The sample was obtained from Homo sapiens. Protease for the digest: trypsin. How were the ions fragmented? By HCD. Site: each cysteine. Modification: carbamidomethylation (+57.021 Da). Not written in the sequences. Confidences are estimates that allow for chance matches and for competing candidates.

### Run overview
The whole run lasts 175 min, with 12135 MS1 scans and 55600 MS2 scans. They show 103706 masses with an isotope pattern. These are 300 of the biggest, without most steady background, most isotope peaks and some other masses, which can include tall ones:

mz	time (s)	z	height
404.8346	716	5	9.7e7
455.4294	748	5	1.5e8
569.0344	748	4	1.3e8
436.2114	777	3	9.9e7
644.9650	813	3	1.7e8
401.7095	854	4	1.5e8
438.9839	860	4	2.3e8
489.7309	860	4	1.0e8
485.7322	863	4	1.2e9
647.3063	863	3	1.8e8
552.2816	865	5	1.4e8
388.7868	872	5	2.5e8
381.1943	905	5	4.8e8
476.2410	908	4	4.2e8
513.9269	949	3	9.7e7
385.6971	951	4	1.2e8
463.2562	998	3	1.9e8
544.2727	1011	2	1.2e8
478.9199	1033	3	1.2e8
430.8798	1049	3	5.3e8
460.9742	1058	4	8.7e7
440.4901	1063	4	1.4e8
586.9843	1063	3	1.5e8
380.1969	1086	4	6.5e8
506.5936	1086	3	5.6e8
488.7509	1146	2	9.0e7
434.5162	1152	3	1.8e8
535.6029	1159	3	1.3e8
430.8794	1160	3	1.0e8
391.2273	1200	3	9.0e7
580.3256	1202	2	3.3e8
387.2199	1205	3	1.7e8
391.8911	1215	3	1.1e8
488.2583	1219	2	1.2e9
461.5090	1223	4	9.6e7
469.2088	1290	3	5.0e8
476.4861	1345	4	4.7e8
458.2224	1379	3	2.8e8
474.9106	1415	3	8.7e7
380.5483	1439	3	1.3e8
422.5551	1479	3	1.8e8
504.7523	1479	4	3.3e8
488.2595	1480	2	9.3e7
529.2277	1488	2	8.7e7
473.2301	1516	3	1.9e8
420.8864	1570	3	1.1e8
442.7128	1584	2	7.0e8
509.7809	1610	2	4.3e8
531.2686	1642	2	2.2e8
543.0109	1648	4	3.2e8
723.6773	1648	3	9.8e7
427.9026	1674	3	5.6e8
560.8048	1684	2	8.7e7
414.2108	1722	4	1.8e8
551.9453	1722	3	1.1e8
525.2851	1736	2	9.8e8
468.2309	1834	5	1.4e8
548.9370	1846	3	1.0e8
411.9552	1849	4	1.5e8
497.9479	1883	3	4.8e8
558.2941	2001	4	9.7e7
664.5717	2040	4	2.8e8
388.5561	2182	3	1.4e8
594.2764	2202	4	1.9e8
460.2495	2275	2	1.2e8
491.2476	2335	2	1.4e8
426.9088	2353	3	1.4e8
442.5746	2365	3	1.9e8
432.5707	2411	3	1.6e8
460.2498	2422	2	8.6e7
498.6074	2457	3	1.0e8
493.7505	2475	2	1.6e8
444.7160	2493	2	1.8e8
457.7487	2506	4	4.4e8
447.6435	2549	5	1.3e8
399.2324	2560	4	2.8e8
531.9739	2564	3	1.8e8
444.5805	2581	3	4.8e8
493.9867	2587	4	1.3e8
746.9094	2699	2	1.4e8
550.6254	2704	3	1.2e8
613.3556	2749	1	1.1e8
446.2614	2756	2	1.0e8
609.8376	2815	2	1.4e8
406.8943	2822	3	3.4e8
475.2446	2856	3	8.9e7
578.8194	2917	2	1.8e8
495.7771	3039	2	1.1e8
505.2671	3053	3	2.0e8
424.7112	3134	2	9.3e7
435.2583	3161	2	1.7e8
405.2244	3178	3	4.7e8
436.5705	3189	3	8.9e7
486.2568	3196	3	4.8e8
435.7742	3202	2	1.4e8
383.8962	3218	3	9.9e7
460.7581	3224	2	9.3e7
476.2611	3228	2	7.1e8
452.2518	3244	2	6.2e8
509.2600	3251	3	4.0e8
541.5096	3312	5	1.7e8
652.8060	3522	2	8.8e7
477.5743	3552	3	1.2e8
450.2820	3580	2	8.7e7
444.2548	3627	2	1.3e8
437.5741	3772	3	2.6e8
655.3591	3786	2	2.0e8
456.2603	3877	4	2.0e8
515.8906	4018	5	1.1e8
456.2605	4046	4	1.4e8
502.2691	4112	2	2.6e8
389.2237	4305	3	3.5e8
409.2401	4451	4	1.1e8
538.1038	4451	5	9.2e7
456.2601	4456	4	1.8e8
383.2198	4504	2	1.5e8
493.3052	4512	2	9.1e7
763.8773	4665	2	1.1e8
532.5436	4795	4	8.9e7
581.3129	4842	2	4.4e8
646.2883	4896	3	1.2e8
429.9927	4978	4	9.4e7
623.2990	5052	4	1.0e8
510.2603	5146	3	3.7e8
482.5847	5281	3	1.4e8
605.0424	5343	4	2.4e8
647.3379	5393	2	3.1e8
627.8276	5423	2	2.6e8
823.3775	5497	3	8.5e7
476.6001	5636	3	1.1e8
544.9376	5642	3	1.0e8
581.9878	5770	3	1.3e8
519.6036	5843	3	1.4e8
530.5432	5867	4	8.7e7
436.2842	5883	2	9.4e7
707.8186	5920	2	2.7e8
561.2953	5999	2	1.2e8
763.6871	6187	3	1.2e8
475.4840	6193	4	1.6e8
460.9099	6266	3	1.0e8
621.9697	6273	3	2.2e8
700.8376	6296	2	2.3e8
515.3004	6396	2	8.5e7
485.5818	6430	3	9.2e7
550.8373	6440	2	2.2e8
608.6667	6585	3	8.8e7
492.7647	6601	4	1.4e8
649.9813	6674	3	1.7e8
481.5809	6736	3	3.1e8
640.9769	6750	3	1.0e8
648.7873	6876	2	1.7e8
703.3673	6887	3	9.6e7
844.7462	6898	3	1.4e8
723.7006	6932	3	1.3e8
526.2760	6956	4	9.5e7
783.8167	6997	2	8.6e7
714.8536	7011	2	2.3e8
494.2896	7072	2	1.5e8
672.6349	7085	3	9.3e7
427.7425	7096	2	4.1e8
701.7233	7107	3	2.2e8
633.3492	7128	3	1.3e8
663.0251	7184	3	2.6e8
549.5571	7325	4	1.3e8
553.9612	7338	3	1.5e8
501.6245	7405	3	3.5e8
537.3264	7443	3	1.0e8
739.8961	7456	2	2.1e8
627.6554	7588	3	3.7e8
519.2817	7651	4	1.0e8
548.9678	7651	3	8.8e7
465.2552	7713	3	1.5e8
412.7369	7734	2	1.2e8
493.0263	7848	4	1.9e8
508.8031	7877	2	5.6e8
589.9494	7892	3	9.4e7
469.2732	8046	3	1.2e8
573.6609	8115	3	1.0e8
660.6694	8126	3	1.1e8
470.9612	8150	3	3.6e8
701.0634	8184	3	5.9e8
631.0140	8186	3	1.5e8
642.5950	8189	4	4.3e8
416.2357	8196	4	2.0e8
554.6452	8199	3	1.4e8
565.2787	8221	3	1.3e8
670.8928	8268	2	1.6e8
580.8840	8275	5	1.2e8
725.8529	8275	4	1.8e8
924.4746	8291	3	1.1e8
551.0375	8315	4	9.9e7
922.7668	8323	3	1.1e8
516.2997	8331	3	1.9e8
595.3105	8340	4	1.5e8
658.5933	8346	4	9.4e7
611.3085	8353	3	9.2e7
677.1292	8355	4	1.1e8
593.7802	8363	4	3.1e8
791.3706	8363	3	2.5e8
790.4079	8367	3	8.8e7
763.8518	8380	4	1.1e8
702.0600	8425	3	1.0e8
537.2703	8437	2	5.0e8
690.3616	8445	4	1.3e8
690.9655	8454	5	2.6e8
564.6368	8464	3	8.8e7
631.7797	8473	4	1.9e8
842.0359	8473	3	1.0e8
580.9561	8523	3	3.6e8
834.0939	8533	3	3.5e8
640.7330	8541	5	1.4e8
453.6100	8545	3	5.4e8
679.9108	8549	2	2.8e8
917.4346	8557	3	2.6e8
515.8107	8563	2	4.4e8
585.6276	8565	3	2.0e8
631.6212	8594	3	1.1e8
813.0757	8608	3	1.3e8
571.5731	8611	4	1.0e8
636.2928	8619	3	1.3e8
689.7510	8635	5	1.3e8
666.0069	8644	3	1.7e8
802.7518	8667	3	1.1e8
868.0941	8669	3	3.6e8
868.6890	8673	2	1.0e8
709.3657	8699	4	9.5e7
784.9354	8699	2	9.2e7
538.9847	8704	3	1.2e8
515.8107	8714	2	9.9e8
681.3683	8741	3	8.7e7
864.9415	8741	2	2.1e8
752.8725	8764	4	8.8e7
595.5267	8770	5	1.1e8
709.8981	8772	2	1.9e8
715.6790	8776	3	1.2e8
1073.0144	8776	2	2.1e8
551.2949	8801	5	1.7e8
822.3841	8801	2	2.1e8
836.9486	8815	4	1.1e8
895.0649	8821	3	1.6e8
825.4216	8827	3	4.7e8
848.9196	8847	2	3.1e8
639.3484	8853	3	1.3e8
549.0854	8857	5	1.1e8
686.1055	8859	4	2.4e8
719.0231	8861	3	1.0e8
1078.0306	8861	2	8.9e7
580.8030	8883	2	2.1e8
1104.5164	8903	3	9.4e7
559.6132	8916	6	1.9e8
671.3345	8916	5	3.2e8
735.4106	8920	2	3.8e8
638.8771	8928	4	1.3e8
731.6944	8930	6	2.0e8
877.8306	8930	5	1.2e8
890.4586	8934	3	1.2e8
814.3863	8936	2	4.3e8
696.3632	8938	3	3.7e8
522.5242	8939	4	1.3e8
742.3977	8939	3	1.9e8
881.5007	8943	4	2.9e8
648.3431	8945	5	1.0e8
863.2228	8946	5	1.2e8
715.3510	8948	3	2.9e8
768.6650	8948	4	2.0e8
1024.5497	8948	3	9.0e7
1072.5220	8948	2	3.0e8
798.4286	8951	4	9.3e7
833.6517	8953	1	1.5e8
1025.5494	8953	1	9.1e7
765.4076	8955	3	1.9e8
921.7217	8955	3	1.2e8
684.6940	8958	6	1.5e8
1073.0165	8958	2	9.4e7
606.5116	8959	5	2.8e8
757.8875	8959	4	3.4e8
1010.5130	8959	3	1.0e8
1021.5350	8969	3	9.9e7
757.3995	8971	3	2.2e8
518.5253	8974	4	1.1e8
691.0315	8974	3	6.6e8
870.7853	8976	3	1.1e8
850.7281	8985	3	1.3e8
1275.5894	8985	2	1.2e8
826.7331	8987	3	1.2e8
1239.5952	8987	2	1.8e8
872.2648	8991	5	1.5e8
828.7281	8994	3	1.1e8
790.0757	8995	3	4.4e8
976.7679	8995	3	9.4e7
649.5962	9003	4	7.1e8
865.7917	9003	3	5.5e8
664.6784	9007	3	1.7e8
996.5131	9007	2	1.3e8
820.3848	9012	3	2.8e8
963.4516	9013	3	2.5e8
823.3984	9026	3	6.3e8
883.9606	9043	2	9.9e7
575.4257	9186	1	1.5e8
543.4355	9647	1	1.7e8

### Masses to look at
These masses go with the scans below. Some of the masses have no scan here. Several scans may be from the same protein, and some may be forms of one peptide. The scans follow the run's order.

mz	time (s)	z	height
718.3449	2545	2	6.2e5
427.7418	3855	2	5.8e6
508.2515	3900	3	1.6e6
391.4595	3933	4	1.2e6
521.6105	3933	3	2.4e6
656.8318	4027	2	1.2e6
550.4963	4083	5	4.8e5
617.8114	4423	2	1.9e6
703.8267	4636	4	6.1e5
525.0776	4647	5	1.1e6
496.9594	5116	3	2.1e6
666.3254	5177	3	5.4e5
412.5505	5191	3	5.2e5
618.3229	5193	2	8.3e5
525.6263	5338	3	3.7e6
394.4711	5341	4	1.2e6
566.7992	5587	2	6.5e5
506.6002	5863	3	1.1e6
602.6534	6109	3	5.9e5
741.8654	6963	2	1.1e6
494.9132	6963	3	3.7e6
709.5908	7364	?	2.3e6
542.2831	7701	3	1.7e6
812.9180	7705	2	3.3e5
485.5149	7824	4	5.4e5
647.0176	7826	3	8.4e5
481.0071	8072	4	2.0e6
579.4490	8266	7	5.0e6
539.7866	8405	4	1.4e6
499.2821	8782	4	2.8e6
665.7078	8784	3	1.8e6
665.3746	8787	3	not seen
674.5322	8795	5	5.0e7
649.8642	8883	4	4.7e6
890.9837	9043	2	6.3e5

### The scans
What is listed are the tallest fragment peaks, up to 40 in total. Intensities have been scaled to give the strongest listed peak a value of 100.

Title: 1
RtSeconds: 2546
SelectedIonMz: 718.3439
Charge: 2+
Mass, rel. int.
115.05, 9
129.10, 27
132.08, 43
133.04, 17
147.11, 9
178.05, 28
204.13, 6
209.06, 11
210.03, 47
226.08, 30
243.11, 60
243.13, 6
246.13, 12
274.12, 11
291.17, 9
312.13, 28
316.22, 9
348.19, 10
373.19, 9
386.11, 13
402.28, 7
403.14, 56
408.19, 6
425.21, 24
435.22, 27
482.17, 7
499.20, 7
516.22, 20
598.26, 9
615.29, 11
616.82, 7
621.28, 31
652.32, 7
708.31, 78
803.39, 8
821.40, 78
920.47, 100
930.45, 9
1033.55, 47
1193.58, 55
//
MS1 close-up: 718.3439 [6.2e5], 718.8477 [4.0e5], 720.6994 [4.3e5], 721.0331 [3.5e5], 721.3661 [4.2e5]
Likeliest peptide: NQCIVISGESGSGK (0.99)
Protein: Unconventional myosin-IXa (MYO9A, B2RTY4) (or a close relative)
Peak assignments: y1 (147.11); y2 (204.13); y3 (291.17); y4 (348.19); y5 (435.22); y7 (621.28); y8 (708.31); y9 (821.40); y10 (920.47); y11 (1033.55); y12 (1193.58); b2 (243.11); b3 (403.14); b4 (516.22); b5 (615.29); y1-H2O (129.10); y9-H2O (803.39); y13-H2O++ (652.32); b2-NH3 (226.08); b3-NH3 (386.11); b4-NH3 (499.20); b5-NH3 (598.26); int(CI-CO) (246.13); int(CI) (274.12); int(CIV) (373.19); imm(C(cam)) (133.04)

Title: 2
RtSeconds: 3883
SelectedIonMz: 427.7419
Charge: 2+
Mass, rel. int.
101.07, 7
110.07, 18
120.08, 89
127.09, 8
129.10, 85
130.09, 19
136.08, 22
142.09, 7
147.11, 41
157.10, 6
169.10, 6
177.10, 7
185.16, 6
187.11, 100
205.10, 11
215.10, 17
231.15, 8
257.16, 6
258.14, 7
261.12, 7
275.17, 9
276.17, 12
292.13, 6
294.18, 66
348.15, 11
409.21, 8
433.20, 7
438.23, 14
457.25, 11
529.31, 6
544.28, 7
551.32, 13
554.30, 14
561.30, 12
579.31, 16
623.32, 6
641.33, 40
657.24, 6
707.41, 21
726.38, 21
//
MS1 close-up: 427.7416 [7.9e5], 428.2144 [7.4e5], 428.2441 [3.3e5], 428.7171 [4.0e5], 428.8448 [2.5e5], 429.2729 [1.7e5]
Likeliest peptide: KFAVDFK (0.90) or FGVIYQK (0.05)
Another sequence also explains some of the peaks.
Protein: Inositol polyphosphate 1-phosphatase (INPP1, P49441)
Peak assignments for the leading candidate: y1 (147.11); y2 (294.18); y3 (409.21); y5 (579.31); y6 (726.38); b2 (276.17); b5 (561.30); y1-H2O (129.10); y1-NH3 (130.09); b5-NH3 (544.28); imm(F) (120.08)

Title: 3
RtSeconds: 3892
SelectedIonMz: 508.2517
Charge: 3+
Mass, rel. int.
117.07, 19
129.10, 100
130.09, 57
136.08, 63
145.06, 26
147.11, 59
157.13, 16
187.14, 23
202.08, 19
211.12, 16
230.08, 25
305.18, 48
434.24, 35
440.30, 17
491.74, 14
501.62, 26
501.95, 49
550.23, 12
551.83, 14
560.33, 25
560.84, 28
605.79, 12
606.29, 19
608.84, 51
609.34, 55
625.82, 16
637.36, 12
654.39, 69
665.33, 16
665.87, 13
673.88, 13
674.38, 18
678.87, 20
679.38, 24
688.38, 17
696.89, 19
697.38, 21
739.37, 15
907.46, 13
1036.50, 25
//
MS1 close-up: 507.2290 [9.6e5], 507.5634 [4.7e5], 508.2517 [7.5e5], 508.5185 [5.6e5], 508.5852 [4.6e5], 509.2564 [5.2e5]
Likeliest peptide: SGGATIEELTEKCK (0.99)
Protein: Protein SON (SON, P18583)
Peak assignments: y1 (147.11); y5 (665.33); y7 (907.46); y8 (1036.50); y10++ (625.82); b2 (145.06); b3 (202.08); y1-H2O (129.10); y1-NH3 (130.09); a2 (117.07)

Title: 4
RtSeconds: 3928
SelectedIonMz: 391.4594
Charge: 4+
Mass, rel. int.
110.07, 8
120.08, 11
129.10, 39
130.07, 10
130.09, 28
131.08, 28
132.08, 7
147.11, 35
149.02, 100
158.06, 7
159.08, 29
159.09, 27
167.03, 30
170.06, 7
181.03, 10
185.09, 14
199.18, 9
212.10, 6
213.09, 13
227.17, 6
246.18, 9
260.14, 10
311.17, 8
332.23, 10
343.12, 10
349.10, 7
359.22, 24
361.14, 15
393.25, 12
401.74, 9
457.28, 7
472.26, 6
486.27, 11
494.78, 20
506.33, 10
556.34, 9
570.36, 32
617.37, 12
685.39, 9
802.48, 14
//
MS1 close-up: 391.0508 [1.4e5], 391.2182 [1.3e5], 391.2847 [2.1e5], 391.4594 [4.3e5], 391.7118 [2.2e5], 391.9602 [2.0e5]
Likeliest peptide: SASDLTWDNLKGKK (0.90)
Protein: Serotransferrin (TF, P02787)
Peak assignments: y1 (147.11); y3 (332.23); y7 (802.48); y7++ (401.74); y8++ (494.78); b2 (159.08); b4 (361.14); y1-H2O (129.10); y1-NH3 (130.09); y8-NH3++ (486.27); b4-H2O (343.12); a2 (131.08); imm(W) (159.09)

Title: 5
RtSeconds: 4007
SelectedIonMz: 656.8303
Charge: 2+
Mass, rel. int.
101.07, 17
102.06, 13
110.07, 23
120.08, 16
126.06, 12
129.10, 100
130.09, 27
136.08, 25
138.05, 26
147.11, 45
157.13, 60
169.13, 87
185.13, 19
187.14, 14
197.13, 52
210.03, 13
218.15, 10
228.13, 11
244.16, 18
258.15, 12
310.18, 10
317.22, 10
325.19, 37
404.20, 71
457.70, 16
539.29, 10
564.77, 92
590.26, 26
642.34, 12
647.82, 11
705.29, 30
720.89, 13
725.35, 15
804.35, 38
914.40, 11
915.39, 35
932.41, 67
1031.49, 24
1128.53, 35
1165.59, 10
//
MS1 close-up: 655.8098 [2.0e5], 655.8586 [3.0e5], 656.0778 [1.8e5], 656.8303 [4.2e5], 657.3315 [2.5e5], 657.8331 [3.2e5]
Likeliest peptide: AIPVQVDGEPCK (0.99)
Protein: Diacylglycerol kinase zeta (DGKZ, Q13574)
Peak assignments: y1 (147.11); y3 (404.20); y5 (590.26); y6 (705.29); y7 (804.35); y8 (932.41); y9 (1031.49); y10 (1128.53); y10++ (564.77); b2 (185.13); y1-H2O (129.10); y1-NH3 (130.09); y8-H2O (914.40); y8-NH3 (915.39); y8-H2O++ (457.70); a2 (157.13); precursor-H2O++ (647.82); int(PV-CO) (169.13); int(PV) (197.13); int(VQ) (228.13); int(PVQ) (325.19); int(PVQVD) (539.29); imm(Q) (101.07); imm(E) (102.06)

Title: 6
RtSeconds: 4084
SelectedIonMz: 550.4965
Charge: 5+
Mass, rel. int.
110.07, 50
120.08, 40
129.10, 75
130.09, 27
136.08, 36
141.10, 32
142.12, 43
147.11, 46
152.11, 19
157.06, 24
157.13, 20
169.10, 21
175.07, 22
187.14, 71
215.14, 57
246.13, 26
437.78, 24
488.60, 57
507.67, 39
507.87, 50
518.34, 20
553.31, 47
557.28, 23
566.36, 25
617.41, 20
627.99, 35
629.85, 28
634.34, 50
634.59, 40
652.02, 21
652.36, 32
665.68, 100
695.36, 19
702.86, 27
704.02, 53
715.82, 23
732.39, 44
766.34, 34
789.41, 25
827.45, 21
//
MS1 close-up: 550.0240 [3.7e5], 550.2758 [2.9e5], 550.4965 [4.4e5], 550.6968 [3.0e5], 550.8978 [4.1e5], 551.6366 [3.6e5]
Likeliest peptide: LTPASSTHPNLHAYLQGNTQVSRKK (0.90)
Protein: Exopolyphosphatase PRUNE1 (PRUNE1, Q86TP1)
Peak assignments: y1 (147.11); y4 (518.34); y5 (617.41); y11++ (629.85); y17+++ (652.02); y21+++ (789.41); y23^5 (507.67); b2 (215.14); y1-H2O (129.10); y1-NH3 (130.09); a2 (187.14); imm(H) (110.07); imm(Y) (136.08); y23^5 isotope (507.87); y17+++ isotope (652.36)

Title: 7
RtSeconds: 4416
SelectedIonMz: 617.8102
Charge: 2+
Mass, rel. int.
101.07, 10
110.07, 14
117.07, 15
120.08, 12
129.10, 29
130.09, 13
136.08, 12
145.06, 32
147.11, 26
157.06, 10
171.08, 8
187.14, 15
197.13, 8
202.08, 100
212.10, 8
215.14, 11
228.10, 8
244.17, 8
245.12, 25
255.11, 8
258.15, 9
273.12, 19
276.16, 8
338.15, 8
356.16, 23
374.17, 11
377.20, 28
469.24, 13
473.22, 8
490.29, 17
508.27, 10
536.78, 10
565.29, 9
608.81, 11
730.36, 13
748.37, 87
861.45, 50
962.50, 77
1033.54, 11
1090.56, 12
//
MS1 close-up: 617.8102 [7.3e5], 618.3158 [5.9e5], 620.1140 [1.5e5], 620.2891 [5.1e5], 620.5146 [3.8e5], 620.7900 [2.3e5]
Relative to scan 3, the neutral mass is about 288.13 Da lighter. Recurring here: scan 3's b2, b3 and y1. Shifted by that mass: scan 3's y5 to 377.20 (y3 here), y8 to 748.37 (y6 here).
Likeliest peptide: SGGATIEELTEK (0.99)
Protein: Protein SON (SON, P18583)
Peak assignments: y1 (147.11); y2 (276.16); y3 (377.20); y4 (490.29); y6 (748.37); y7 (861.45); y8 (962.50); y9 (1033.54); y10 (1090.56); b2 (145.06); b3 (202.08); b4 (273.12); b5 (374.17); y1-H2O (129.10); y1-NH3 (130.09); y2-H2O (258.15); y6-H2O (730.36); y9-H2O++ (508.27); y10-H2O++ (536.78); y11-H2O++ (565.29); b4-H2O (255.11); b5-H2O (356.16); b6-H2O (469.24); a2 (117.07); a4 (245.12); precursor-H2O++ (608.81); int(TI-CO) (187.14); int(TI-H2O) (197.13); int(TI) (215.14); int(TIEE) (473.22)

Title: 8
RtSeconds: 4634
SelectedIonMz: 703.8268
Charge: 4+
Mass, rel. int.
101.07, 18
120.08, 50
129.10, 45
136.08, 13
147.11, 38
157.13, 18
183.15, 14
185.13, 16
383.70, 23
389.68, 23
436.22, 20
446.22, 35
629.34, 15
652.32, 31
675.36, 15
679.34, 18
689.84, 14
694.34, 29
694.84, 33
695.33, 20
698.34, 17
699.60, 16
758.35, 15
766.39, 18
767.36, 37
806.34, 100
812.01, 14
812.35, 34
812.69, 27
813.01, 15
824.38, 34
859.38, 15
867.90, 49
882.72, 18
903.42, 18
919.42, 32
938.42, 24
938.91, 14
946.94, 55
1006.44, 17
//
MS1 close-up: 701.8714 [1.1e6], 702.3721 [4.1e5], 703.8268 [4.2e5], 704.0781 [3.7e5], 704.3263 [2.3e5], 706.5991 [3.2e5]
Likeliest peptide: FDSRDNALSASNETSSAEHLKDGTMK picked at isotope +1 (0.90)
Protein: Unconventional myosin-IXa (MYO9A, B2RTY4)
Peak assignments: y1 (147.11); y4 (436.22); y6 (679.34); y12++ (652.32); y14++ (767.36); y15++ (824.38); y16++ (867.90); y17++ (903.42); y18++ (946.94); b7 (806.34); b8 (919.42); y1-H2O (129.10); y14-H2O++ (758.35); y18-NH3++ (938.42); int(AL-CO) (157.13); int(AL) (185.13); imm(F) (120.08)

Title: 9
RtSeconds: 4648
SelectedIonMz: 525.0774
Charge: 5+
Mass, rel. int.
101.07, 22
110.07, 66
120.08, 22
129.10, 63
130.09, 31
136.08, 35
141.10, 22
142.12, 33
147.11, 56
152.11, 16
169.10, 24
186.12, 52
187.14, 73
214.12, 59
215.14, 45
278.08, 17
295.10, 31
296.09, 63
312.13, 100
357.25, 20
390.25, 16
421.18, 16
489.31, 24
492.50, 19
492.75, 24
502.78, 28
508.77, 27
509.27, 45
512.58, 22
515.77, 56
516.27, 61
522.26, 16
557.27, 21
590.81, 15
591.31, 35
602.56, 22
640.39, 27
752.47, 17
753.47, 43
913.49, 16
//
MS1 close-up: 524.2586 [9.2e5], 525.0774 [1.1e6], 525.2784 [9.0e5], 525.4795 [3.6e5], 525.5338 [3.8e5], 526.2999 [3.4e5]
Likeliest peptide: LTPASSTHPNLHAYLQGNTQVSRK picked at isotope +1 (0.90)
Protein: Exopolyphosphatase PRUNE1 (PRUNE1, Q86TP1)
Peak assignments: y1 (147.11); y3 (390.25); y4 (489.31); y9++ (509.27); y16++ (913.49); b2 (215.14); y1-H2O (129.10); y1-NH3 (130.09); a2 (187.14); imm(Q) (101.07); imm(H) (110.07); imm(Y) (136.08)

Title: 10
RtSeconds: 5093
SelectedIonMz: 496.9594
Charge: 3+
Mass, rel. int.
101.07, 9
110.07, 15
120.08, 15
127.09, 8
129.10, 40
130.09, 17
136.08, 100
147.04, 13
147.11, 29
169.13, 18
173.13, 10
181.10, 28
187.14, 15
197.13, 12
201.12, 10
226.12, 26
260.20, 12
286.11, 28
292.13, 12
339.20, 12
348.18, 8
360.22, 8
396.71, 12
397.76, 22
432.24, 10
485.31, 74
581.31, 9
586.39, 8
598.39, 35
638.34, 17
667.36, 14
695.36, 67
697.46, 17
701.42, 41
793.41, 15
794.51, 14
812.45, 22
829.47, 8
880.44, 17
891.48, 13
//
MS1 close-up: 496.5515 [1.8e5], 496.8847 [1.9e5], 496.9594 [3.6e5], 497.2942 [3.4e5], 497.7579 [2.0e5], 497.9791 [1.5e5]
Likeliest peptide: AQRGPAGGPVLPQLK (0.99)
Protein: Ras and Rab interactor 1 (RIN1, Q13671)
Peak assignments: y1 (147.11); y2 (260.20); y4 (485.31); y5 (598.39); y6 (697.46); y7 (794.51); y7++ (397.76); b6 (581.31); b7 (638.34); b8 (695.36); b8++ (348.18); b9++ (396.71); b10 (891.48); y1-H2O (129.10); y1-NH3 (130.09); a8 (667.36); int(PV-CO) (169.13); int(PV) (197.13); int(PQ) (226.12); int(LPQ) (339.20); imm(Q) (101.07)

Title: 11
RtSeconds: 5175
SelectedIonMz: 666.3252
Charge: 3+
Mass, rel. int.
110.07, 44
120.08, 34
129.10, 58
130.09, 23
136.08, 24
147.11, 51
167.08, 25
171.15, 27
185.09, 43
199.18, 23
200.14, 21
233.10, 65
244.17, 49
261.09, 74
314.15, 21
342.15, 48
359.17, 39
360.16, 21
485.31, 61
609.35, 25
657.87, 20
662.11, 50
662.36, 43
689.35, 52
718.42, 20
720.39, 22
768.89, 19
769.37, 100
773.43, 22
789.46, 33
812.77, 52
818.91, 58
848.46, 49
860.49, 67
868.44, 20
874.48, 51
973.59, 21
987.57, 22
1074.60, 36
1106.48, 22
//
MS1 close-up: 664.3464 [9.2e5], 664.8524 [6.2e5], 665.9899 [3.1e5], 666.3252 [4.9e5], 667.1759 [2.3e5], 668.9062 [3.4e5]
Likeliest peptide: EMVVCSSESITCKPQLK picked at isotope +1 (0.99)
Protein: Unconventional myosin-IXa (MYO9A, B2RTY4)
Peak assignments: y1 (147.11); y4 (485.31); y6 (773.43); y7 (874.48); y8 (987.57); y9 (1074.60); y12++ (689.35); y13++ (769.37); y14++ (818.91); y15++ (868.44); b2 (261.09); b3 (360.16); y1-H2O (129.10); y1-NH3 (130.09); b3-H2O (342.15); a2 (233.10); int(VVC) (359.17)

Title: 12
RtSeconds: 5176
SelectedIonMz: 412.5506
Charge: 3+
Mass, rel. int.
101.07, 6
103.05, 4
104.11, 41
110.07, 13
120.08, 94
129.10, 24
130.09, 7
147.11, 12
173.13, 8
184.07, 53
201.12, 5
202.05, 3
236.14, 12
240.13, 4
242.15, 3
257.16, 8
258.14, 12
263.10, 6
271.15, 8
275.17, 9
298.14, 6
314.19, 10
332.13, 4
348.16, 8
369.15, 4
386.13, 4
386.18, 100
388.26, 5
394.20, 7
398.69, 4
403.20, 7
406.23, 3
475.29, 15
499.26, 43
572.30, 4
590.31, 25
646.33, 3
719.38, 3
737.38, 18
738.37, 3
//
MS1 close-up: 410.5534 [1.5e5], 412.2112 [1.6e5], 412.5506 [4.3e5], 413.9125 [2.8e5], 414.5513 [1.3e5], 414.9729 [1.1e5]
Likeliest peptide: RNDIFDSLQK (0.99)
Protein: Exopolyphosphatase PRUNE1 (PRUNE1, Q86TP1)
Peak assignments: y1 (147.11); y2 (275.17); y3 (388.26); y4 (475.29); y5 (590.31); y6 (737.38); b2 (271.15); b3 (386.18); b4 (499.26); b5 (646.33); y1-H2O (129.10); y1-NH3 (130.09); y2-H2O (257.16); y2-NH3 (258.14); y5-H2O (572.30); b3-NH3 (369.15); int(SL-CO) (173.13); int(SL) (201.12); int(LQ) (242.15); int(FD) (263.10); imm(Q) (101.07); imm(F) (120.08)

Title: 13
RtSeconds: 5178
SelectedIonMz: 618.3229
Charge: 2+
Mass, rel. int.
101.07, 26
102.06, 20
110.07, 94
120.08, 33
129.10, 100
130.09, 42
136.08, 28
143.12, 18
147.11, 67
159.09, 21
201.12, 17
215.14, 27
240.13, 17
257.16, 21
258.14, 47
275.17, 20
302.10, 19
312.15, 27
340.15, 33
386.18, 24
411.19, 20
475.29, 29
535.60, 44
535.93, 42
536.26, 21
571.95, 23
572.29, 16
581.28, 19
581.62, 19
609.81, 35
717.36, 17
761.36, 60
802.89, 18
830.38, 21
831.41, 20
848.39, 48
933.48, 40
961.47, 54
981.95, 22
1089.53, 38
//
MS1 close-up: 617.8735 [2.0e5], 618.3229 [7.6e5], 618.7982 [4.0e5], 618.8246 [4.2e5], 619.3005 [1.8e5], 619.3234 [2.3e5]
The same neutral mass as scan 12, in a different charge state and at about the same time. Recurring here: that scan's b3, y1, y2 and y4.
Likeliest peptide: RNDIFDSLQK (0.99)
Protein: Exopolyphosphatase PRUNE1 (PRUNE1, Q86TP1)
Peak assignments: y1 (147.11); y2 (275.17); y4 (475.29); b3 (386.18); b6 (761.36); b7 (848.39); b8 (961.47); b9 (1089.53); y1-H2O (129.10); y1-NH3 (130.09); y2-H2O (257.16); y2-NH3 (258.14); b7-H2O (830.38); b9-H2O++ (536.26); a8 (933.48); precursor-NH3++ (609.81); int(SL) (201.12); imm(Q) (101.07); imm(F) (120.08)

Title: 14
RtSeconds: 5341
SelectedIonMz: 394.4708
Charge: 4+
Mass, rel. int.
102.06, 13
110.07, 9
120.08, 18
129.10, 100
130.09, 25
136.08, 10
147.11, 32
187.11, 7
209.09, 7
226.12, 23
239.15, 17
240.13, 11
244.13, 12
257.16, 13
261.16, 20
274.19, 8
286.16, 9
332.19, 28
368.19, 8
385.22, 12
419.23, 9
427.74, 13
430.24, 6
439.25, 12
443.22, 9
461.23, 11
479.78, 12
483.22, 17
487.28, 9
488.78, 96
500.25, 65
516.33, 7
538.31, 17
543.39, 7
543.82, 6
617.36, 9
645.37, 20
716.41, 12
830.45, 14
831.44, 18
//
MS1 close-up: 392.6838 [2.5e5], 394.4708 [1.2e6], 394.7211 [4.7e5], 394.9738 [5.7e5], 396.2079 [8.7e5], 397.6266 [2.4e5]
Likeliest peptide: KQQDVVRFLEANK (0.99)
Protein: SH3 domain-binding glutamic acid-rich-like protein 2 (SH3BGRL2, Q9UJC5)
Peak assignments: y1 (147.11); y2 (261.16); y3 (332.19); y4 (461.23); y7++ (439.25); y8++ (488.78); y9++ (538.31); b2 (257.16); b3 (385.22); b4 (500.25); b7++ (427.74); y1-H2O (129.10); y1-NH3 (130.09); y2-NH3 (244.13); y4-H2O (443.22); y7-H2O++ (430.24); y8-H2O++ (479.78); b2-H2O (239.15); b2-NH3 (240.13); b2-H2O++ (120.08); b3-NH3 (368.19); b4-NH3 (483.22); b7-NH3++ (419.23); int(VRFL) (516.33); imm(E) (102.06)

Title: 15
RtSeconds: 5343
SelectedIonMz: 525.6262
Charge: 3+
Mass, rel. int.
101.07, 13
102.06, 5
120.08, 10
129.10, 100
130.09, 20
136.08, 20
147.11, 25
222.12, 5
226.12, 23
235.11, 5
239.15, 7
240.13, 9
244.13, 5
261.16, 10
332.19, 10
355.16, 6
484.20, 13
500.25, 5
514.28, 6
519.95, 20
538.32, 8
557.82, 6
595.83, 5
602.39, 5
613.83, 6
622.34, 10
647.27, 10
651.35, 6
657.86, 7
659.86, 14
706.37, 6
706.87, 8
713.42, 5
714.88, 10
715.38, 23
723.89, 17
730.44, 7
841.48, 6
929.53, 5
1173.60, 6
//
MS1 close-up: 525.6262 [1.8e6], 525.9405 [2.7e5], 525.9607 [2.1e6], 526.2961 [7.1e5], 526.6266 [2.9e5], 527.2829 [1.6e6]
Same neutral mass as scan 14, in a different charge state and at about the same time. The peaks in common include that scan's b4, y1, y2, y3 and y9++.
Likeliest peptide: KQQDVVRFLEANK (0.99)
Protein: SH3 domain-binding glutamic acid-rich-like protein 2 (SH3BGRL2, Q9UJC5)
Peak assignments: y1 (147.11); y2 (261.16); y3 (332.19); y9++ (538.32); y10++ (595.83); y11++ (659.86); y12++ (723.89); b4 (500.25); b9++ (557.82); b10++ (622.34); b11++ (657.86); b12++ (714.88); y1-H2O (129.10); y1-NH3 (130.09); y2-NH3 (244.13); y11-NH3++ (651.35); y12-NH3++ (715.38); b2-H2O (239.15); b2-NH3 (240.13); b2-H2O++ (120.08); b10-NH3++ (613.83); b12-NH3++ (706.37); precursor-NH3+++ (519.95); imm(Q) (101.07); imm(E) (102.06); b12-NH3++ isotope (706.87)

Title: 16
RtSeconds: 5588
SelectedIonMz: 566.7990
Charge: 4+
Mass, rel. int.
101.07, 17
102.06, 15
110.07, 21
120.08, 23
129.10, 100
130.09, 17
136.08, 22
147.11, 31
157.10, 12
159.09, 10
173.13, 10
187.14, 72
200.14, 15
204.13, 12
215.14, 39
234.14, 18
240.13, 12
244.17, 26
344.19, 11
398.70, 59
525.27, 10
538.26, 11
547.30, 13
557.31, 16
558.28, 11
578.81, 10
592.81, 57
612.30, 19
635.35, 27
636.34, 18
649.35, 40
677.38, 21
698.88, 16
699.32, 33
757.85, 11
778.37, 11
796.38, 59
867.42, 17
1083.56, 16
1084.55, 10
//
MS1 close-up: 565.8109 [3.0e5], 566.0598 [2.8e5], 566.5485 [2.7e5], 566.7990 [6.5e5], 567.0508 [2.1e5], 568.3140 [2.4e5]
Likeliest peptide: TIEKPRIGECLVAPSSYQSK picked at isotope +1 (0.99)
Protein: Unconventional myosin-IXa (MYO9A, B2RTY4)
Peak assignments: y1 (147.11); y2 (234.14); y4 (525.27); y5 (612.30); y6 (699.32); y7 (796.38); y7++ (398.70); y8 (867.42); b2 (215.14); b3 (344.19); b10++ (592.81); b11++ (649.35); b12++ (698.88); y1-H2O (129.10); y1-NH3 (130.09); y7-H2O (778.37); a2 (187.14); imm(Q) (101.07); imm(E) (102.06); imm(Y) (136.08)

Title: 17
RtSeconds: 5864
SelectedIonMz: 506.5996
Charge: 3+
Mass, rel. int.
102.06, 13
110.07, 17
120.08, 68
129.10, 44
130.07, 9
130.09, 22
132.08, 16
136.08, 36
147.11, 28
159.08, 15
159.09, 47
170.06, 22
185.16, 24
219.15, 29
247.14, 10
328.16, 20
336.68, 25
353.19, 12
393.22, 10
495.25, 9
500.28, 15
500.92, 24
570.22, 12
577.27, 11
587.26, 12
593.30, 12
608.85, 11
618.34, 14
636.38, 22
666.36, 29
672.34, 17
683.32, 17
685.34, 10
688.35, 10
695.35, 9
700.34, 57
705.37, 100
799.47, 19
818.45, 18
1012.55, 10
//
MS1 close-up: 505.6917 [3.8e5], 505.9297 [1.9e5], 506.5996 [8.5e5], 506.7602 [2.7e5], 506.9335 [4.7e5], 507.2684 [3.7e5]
Likeliest peptide: WDRELISERWK (0.99)
Protein: Hemopexin (HPX, P02790)
Peak assignments: y1 (147.11); y4 (618.34); y5 (705.37); y5++ (353.19); y6 (818.45); y9++ (608.85); y10++ (666.36); b4 (587.26); b5 (700.34); b9++ (593.30); y1-H2O (129.10); y1-NH3 (130.09); y5-NH3 (688.35); b5-NH3 (683.32); a5 (672.34); precursor-NH3+++ (500.92); imm(E) (102.06); imm(W) (159.09)

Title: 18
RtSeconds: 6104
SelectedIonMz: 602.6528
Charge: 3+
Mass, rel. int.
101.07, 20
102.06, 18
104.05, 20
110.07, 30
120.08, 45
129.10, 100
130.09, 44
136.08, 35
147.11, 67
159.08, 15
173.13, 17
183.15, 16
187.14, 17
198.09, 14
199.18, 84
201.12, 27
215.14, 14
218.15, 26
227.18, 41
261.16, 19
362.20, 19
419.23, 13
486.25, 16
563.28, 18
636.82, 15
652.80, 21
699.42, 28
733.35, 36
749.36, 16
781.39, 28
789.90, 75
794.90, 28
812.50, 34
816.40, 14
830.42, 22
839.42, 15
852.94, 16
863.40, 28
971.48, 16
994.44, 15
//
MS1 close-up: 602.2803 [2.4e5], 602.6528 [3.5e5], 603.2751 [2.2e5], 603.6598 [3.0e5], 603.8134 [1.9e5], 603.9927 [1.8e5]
Likeliest peptide: TGVIRTALMNMDREAK (0.99)
Protein: Cadherin-20 (CDH20, Q9HBT6)
Peak assignments: y1 (147.11); y2 (218.15); y6 (749.36); y7 (863.40); y8 (994.44); y15++ (852.94); b2 (159.08); b7 (699.42); b8 (812.50); b14++ (794.90); b15++ (830.42); y1-H2O (129.10); y1-NH3 (130.09); y2-NH3 (201.12); imm(E) (102.06); imm(M) (104.05)

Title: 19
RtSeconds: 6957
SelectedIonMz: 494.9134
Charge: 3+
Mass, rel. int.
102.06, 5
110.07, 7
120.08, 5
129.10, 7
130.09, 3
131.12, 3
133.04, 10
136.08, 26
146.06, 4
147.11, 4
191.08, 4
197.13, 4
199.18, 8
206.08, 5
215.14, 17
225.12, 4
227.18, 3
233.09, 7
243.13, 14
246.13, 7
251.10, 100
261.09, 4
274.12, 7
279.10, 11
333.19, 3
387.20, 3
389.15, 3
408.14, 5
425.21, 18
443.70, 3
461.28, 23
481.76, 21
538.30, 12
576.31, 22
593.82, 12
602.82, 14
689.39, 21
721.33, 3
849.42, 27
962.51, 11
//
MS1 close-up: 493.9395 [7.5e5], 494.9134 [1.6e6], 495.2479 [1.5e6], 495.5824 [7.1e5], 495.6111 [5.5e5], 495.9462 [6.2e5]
Likeliest peptide: DYELLCLDGTRK (0.99)
Protein: Serotransferrin (TF, P02787)
Peak assignments: y1 (147.11); y4 (461.28); y5 (576.31); y6 (689.39); y7 (849.42); y7++ (425.21); y8 (962.51); y8++ (481.76); y9++ (538.30); y10++ (602.82); b2 (279.10); b3 (408.14); y1-H2O (129.10); y1-NH3 (130.09); y10-H2O++ (593.82); b2-H2O (261.09); a2 (251.10); int(LL-CO) (199.18); int(EL-CO) (215.14); int(EL-H2O) (225.12); int(LL) (227.18); int(EL) (243.13); int(LC-CO) (246.13); int(LC) (274.12); int(LLC) (387.20); int(CLD) (389.15); imm(E) (102.06); imm(C(cam)) (133.04); imm(Y) (136.08)

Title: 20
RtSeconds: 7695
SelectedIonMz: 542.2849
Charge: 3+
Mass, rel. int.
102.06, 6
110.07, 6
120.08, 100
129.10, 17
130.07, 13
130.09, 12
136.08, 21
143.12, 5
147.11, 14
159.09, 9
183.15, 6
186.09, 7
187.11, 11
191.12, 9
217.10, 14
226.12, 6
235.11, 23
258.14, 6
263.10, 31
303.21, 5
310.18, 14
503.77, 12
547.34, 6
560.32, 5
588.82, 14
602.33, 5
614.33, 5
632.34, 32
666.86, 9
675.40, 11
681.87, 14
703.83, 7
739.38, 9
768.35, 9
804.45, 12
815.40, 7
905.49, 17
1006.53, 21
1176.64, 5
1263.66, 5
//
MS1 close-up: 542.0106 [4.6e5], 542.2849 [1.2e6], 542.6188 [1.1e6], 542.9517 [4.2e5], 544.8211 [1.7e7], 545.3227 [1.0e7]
Likeliest peptide: FDVSGLTTEQMLRK (0.99)
Protein: Exopolyphosphatase PRUNE1 (PRUNE1, Q86TP1)
Peak assignments: y1 (147.11); y2 (303.21); y4 (547.34); y5 (675.40); y6 (804.45); y7 (905.49); y8 (1006.53); y8++ (503.77); y9++ (560.32); y10 (1176.64); y10++ (588.82); y11++ (632.34); y12++ (681.87); y13++ (739.38); b2 (263.10); y1-H2O (129.10); y1-NH3 (130.09); a2 (235.11); int(VS) (187.11); int(SGL) (258.14); imm(E) (102.06); imm(F) (120.08)

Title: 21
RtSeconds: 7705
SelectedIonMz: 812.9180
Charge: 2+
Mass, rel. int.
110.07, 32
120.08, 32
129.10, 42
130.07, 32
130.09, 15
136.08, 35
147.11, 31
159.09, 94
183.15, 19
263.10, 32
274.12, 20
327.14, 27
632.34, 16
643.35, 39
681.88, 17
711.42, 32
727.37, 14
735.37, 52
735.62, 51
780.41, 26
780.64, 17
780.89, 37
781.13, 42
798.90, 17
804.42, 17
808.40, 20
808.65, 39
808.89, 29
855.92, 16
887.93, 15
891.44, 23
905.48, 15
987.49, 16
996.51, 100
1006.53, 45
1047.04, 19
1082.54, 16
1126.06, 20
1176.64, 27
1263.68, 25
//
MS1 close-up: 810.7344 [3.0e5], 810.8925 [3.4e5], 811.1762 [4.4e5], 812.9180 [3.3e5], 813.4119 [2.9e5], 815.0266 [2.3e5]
Same neutral mass as scan 20, at another charge and at about the same time. Shared peaks include scan 20's b2, y1, y7, y8, y10, y11++ and y12++.
Likeliest peptide: FDVSGLTTEQMLRK (0.90)
Protein: Exopolyphosphatase PRUNE1 (PRUNE1, Q86TP1)
Peak assignments: y1 (147.11); y7 (905.48); y8 (1006.53); y10 (1176.64); y11 (1263.68); y11++ (632.34); y12++ (681.88); b2 (263.10); y1-H2O (129.10); y1-NH3 (130.09); precursor-NH3++ (804.42); imm(F) (120.08)

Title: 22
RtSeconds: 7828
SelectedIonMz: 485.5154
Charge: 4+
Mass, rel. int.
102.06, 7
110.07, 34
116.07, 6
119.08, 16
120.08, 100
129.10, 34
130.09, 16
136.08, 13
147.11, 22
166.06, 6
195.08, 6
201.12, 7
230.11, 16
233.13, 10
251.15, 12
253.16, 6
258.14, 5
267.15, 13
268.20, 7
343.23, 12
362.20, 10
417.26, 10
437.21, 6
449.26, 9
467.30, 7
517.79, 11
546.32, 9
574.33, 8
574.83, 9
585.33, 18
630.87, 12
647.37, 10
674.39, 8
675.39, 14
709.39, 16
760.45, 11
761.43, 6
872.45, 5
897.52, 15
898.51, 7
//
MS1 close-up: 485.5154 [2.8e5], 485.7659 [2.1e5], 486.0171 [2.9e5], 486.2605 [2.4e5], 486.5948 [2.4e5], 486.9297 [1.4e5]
Likeliest peptide: TQSTNFLIHHLTALSQK (0.99)
Protein: Unconventional myosin-IXa (MYO9A, B2RTY4)
Peak assignments: y1 (147.11); y3 (362.20); y5 (546.32); y6 (647.37); y7 (760.45); y8 (897.52); y8++ (449.26); y9++ (517.79); y10++ (574.33); y11++ (630.87); y13++ (761.43); b2 (230.11); y1-H2O (129.10); y1-NH3 (130.09); y2-NH3 (258.14); int(LS) (201.12); int(IH) (251.15); imm(H) (110.07); imm(F) (120.08); y10++ isotope (574.83)

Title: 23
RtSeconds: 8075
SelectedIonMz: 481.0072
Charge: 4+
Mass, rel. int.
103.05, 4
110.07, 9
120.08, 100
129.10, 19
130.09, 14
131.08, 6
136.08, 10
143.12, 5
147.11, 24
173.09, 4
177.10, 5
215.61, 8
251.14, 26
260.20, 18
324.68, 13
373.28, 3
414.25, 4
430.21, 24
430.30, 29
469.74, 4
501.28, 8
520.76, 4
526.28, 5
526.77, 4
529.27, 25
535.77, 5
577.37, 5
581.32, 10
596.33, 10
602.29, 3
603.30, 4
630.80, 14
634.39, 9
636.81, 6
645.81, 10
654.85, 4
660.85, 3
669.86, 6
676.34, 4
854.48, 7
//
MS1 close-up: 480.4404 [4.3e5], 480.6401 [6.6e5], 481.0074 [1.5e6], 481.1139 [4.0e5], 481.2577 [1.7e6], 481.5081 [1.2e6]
Likeliest peptide: no reliable match

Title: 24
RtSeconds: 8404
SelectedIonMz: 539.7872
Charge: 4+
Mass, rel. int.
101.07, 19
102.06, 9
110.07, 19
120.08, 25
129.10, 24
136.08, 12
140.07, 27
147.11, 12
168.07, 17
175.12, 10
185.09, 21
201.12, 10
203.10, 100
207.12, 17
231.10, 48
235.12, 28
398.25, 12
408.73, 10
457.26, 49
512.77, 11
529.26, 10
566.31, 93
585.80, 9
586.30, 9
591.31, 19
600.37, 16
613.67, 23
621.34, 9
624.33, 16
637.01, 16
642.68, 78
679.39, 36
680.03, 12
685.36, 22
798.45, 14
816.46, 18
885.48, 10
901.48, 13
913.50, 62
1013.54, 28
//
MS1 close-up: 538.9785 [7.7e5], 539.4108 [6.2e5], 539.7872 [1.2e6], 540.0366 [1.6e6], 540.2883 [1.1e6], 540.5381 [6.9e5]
Likeliest peptide: TESPRTSGVLSQPHLPFFR (0.90)
Protein: Dual specificity mitogen-activated protein kinase kinase 7 (MAP2K7, O14733)
Peak assignments: y1 (175.12); y4 (566.31); y5 (679.39); y6 (816.46); y6++ (408.73); y7 (913.50); y7++ (457.26); y10++ (621.34); y16+++ (613.67); y17+++ (642.68); b2 (231.10); y8-NH3++ (512.77); a2 (203.10); int(SP) (185.09); int(LS) (201.12); int(PH-CO) (207.12); int(PH) (235.12); imm(Q) (101.07); imm(E) (102.06); imm(H) (110.07); imm(F) (120.08)

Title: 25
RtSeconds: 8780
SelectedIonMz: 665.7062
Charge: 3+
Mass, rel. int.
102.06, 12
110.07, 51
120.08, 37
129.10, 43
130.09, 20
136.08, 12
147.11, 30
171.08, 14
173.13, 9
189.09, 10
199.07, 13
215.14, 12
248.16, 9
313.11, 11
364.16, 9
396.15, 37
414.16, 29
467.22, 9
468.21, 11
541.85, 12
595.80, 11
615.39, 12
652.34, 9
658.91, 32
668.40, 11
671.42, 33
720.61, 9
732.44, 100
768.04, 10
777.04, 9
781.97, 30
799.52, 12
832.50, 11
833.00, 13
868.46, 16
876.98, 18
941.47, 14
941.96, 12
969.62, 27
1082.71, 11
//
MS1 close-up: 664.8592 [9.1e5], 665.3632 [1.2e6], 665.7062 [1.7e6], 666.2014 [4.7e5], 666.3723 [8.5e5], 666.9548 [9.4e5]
Likeliest peptide: ESNTVFSFLGLKPRLASK picked at isotope +1 (0.99)
Protein: SH3 domain-binding glutamic acid-rich-like protein 2 (SH3BGRL2, Q9UJC5)
Peak assignments: y1 (147.11); y6 (671.42); y7 (799.52); y9 (969.62); y10 (1082.71); y10++ (541.85); y11++ (615.39); y12++ (658.91); y13++ (732.44); y14++ (781.97); y15++ (832.50); y1-H2O (129.10); y1-NH3 (130.09); b2-H2O (199.07); b3-H2O (313.11); b4-H2O (414.16); a1 (102.06); a2 (189.09); imm(F) (120.08); y15++ isotope (833.00)

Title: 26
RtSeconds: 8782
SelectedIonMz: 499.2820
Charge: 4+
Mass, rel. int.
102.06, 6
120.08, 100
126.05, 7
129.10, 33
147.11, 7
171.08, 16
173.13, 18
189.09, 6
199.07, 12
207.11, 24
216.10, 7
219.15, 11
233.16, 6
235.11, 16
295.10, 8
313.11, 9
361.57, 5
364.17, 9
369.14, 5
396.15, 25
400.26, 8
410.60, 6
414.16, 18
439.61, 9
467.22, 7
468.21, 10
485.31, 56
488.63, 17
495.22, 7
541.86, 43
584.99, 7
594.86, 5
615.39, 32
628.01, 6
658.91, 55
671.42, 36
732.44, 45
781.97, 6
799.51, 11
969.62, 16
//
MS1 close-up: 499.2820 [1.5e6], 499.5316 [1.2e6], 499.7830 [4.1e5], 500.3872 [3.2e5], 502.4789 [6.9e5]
Likeliest peptide: ESNTVFSFLGLKPRLASK (0.99)
Protein: SH3 domain-binding glutamic acid-rich-like protein 2 (SH3BGRL2, Q9UJC5)
Peak assignments: y1 (147.11); y6 (671.42); y7 (799.51); y7++ (400.26); y9 (969.62); y9++ (485.31); y10++ (541.86); y10+++ (361.57); y11++ (615.39); y11+++ (410.60); y12++ (658.91); y12+++ (439.61); y13++ (732.44); y13+++ (488.63); y14++ (781.97); y1-H2O (129.10); b2-H2O (199.07); b3-H2O (313.11); b4-H2O (414.16); a1 (102.06); a2 (189.09); int(FS-CO) (207.11); int(NT) (216.10); int(FS) (235.11); imm(F) (120.08)

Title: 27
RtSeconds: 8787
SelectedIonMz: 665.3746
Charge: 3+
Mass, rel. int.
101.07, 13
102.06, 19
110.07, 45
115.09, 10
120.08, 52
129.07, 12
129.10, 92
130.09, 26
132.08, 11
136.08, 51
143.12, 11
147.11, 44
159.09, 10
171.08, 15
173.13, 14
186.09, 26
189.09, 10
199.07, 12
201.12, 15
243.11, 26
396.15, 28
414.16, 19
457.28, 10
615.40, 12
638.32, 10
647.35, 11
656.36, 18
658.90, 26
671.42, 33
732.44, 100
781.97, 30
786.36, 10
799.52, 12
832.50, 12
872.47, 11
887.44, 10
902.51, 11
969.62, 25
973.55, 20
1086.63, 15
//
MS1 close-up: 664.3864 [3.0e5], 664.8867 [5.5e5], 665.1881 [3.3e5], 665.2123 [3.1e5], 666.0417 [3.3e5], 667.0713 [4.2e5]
Same neutral mass as scan 26, at another charge and at about the same time. Recurring here: scan 26's y1, y6, y7, y9, y11++, y12++, y13++ and y14++.
Likeliest peptide: ESNTVFSFLGLKPRLASK (0.99)
Protein: SH3 domain-binding glutamic acid-rich-like protein 2 (SH3BGRL2, Q9UJC5)
Peak assignments: y1 (147.11); y6 (671.42); y7 (799.52); y9 (969.62); y11++ (615.40); y12++ (658.90); y13++ (732.44); y14++ (781.97); y15++ (832.50); y1-H2O (129.10); y1-NH3 (130.09); y4-NH3++ (201.12); b2-H2O (199.07); b4-H2O (414.16); b16-NH3++ (872.47); a1 (102.06); a2 (189.09); imm(F) (120.08)

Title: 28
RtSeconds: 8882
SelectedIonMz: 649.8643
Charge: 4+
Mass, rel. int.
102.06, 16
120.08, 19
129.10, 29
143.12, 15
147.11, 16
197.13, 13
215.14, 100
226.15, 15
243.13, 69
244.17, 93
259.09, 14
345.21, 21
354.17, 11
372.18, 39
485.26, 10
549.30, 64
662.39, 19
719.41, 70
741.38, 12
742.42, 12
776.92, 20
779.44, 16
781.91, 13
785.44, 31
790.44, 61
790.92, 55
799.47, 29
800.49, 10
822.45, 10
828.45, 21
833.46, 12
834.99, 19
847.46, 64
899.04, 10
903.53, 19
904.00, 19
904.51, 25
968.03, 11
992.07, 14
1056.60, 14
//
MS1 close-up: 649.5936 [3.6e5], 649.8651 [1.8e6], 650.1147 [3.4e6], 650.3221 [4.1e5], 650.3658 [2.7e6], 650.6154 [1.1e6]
Likeliest peptide: LEEIEADKAPARASVILAGLGFTPK (0.99)
Protein: ATP-binding cassette sub-family F member 3 (ABCF3, Q9NUQ8)
Peak assignments: y1 (147.11); y2 (244.17); y3 (345.21); y5 (549.30); y6 (662.39); y7 (719.41); y8 (790.44); y9 (903.53); y16++ (799.47); y17++ (834.99); y18++ (899.04); y20++ (992.07); y21++ (1056.60); y22+++ (742.42); y23+++ (785.44); y24+++ (828.45); b2 (243.13); b3 (372.18); b4 (485.26); b14++ (741.38); b15++ (790.92); b16++ (847.46); b17++ (904.00); b19++ (968.03); y1-H2O (129.10); y2-H2O (226.15); b3-H2O (354.17); b15-H2O++ (781.91); a2 (215.14); int(EE) (259.09); imm(E) (102.06); imm(F) (120.08); b17++ isotope (904.51)

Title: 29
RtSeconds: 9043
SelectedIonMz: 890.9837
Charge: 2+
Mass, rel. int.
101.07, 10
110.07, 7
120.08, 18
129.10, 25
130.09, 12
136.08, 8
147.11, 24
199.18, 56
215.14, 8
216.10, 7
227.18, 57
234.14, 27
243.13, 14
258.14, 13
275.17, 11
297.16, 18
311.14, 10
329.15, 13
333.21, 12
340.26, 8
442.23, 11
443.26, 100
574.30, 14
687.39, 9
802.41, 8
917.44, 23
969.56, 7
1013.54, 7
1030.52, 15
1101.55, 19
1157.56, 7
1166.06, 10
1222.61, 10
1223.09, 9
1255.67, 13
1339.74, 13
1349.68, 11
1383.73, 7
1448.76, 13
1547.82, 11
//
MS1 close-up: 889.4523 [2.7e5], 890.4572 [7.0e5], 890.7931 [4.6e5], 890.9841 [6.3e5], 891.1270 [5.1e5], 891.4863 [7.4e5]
Likeliest peptide: [Acetyl]-ATNIEQIFRSFVVSK (0.99)
Protein: Protein SON (SON, P18583)
Peak assignments: y1 (147.11); y2 (234.14); y3 (333.21); y8 (969.56); y11 (1339.74); b3 (329.15); b4 (442.23); b11 (1349.68); b12 (1448.76); b13 (1547.82); y1-H2O (129.10); y1-NH3 (130.09); b3-H2O (311.14); imm(Q) (101.07); imm(F) (120.08)
Likely interfering peptide: LLIEMEQRLEQGQAIDDLMPAQK, charge 3, m/z 890.46; its peaks: b2 (227.18); y2 (275.17); b3 (340.26); y4 (443.26); y5 (574.30); y6 (687.39); y7 (802.41); y8 (917.44); y9 (1030.52); b10 (1255.67); b11 (1383.73)

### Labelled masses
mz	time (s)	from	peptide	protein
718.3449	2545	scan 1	NQCIVISGESGSGK	MYO9A (or a close relative)
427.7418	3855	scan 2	KFAVDFK	INPP1
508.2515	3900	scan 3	SGGATIEELTEKCK	SON
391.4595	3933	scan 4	SASDLTWDNLKGKK	TF
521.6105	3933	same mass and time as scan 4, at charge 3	SASDLTWDNLKGKK	TF
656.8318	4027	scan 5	AIPVQVDGEPCK	DGKZ
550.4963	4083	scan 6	LTPASSTHPNLHAYLQGNTQVSRKK	PRUNE1
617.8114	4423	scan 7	SGGATIEELTEK	SON
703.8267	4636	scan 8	FDSRDNALSASNETSSAEHLKDGTMK picked at isotope +1	MYO9A
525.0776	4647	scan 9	LTPASSTHPNLHAYLQGNTQVSRK picked at isotope +1	PRUNE1
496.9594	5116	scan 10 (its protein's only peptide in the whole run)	AQRGPAGGPVLPQLK	RIN1 (rests on one peptide)
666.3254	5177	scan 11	EMVVCSSESITCKPQLK picked at isotope +1	MYO9A
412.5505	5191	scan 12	RNDIFDSLQK	PRUNE1
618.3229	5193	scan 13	RNDIFDSLQK	PRUNE1
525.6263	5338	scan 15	KQQDVVRFLEANK	SH3BGRL2
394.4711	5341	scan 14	KQQDVVRFLEANK	SH3BGRL2
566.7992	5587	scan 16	TIEKPRIGECLVAPSSYQSK picked at isotope +1	MYO9A
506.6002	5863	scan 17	WDRELISERWK	HPX
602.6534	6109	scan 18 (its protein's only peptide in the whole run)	TGVIRTALMNMDREAK	CDH20 (rests on one peptide)
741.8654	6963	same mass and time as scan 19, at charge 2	DYELLCLDGTRK	TF
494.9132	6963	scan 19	DYELLCLDGTRK	TF
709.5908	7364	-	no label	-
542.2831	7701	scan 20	FDVSGLTTEQMLRK	PRUNE1
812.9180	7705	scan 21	FDVSGLTTEQMLRK	PRUNE1
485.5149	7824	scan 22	TQSTNFLIHHLTALSQK	MYO9A
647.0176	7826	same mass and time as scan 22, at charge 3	TQSTNFLIHHLTALSQK	MYO9A
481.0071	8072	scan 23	no label	-
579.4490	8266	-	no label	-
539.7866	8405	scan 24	TESPRTSGVLSQPHLPFFR	MAP2K7
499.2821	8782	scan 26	ESNTVFSFLGLKPRLASK	SH3BGRL2
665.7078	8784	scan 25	ESNTVFSFLGLKPRLASK picked at isotope +1	SH3BGRL2
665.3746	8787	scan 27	ESNTVFSFLGLKPRLASK	SH3BGRL2
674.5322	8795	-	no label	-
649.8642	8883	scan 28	LEEIEADKAPARASVILAGLGFTPK	ABCF3
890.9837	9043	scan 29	[Acetyl]-ATNIEQIFRSFVVSK	SON

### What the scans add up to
- Scans 1, 8, 11, 16 and 22: 5 peptides of Unconventional myosin-IXa (MYO9A, B2RTY4). These scans cover residues 232-262, 1367-1409 and 1532-1551 of its 2548 residues. 1 of the peptides could also come from a close relative.
- Scans 3, 7 and 29: 3 peptides of Protein SON (SON, P18583). These scans cover residues 2-16 and 2097-2110 of its 2426 residues.
- Scans 4 and 19: 2 peptides of Serotransferrin (TF, P02787). These scans cover residues 454-467 and 577-588 of its 698 residues.
- Scans 6, 9, 12, 13, 20 and 21: 4 peptides of Exopolyphosphatase PRUNE1 (PRUNE1, Q86TP1). These scans cover residues 211-220, 223-236 and 326-350 of its 453 residues.
- Scans 14, 15, 25, 26 and 27: 2 peptides of SH3 domain-binding glutamic acid-rich-like protein 2 (SH3BGRL2, Q9UJC5). These scans cover residues 19-31 and 87-104 of its 107 residues.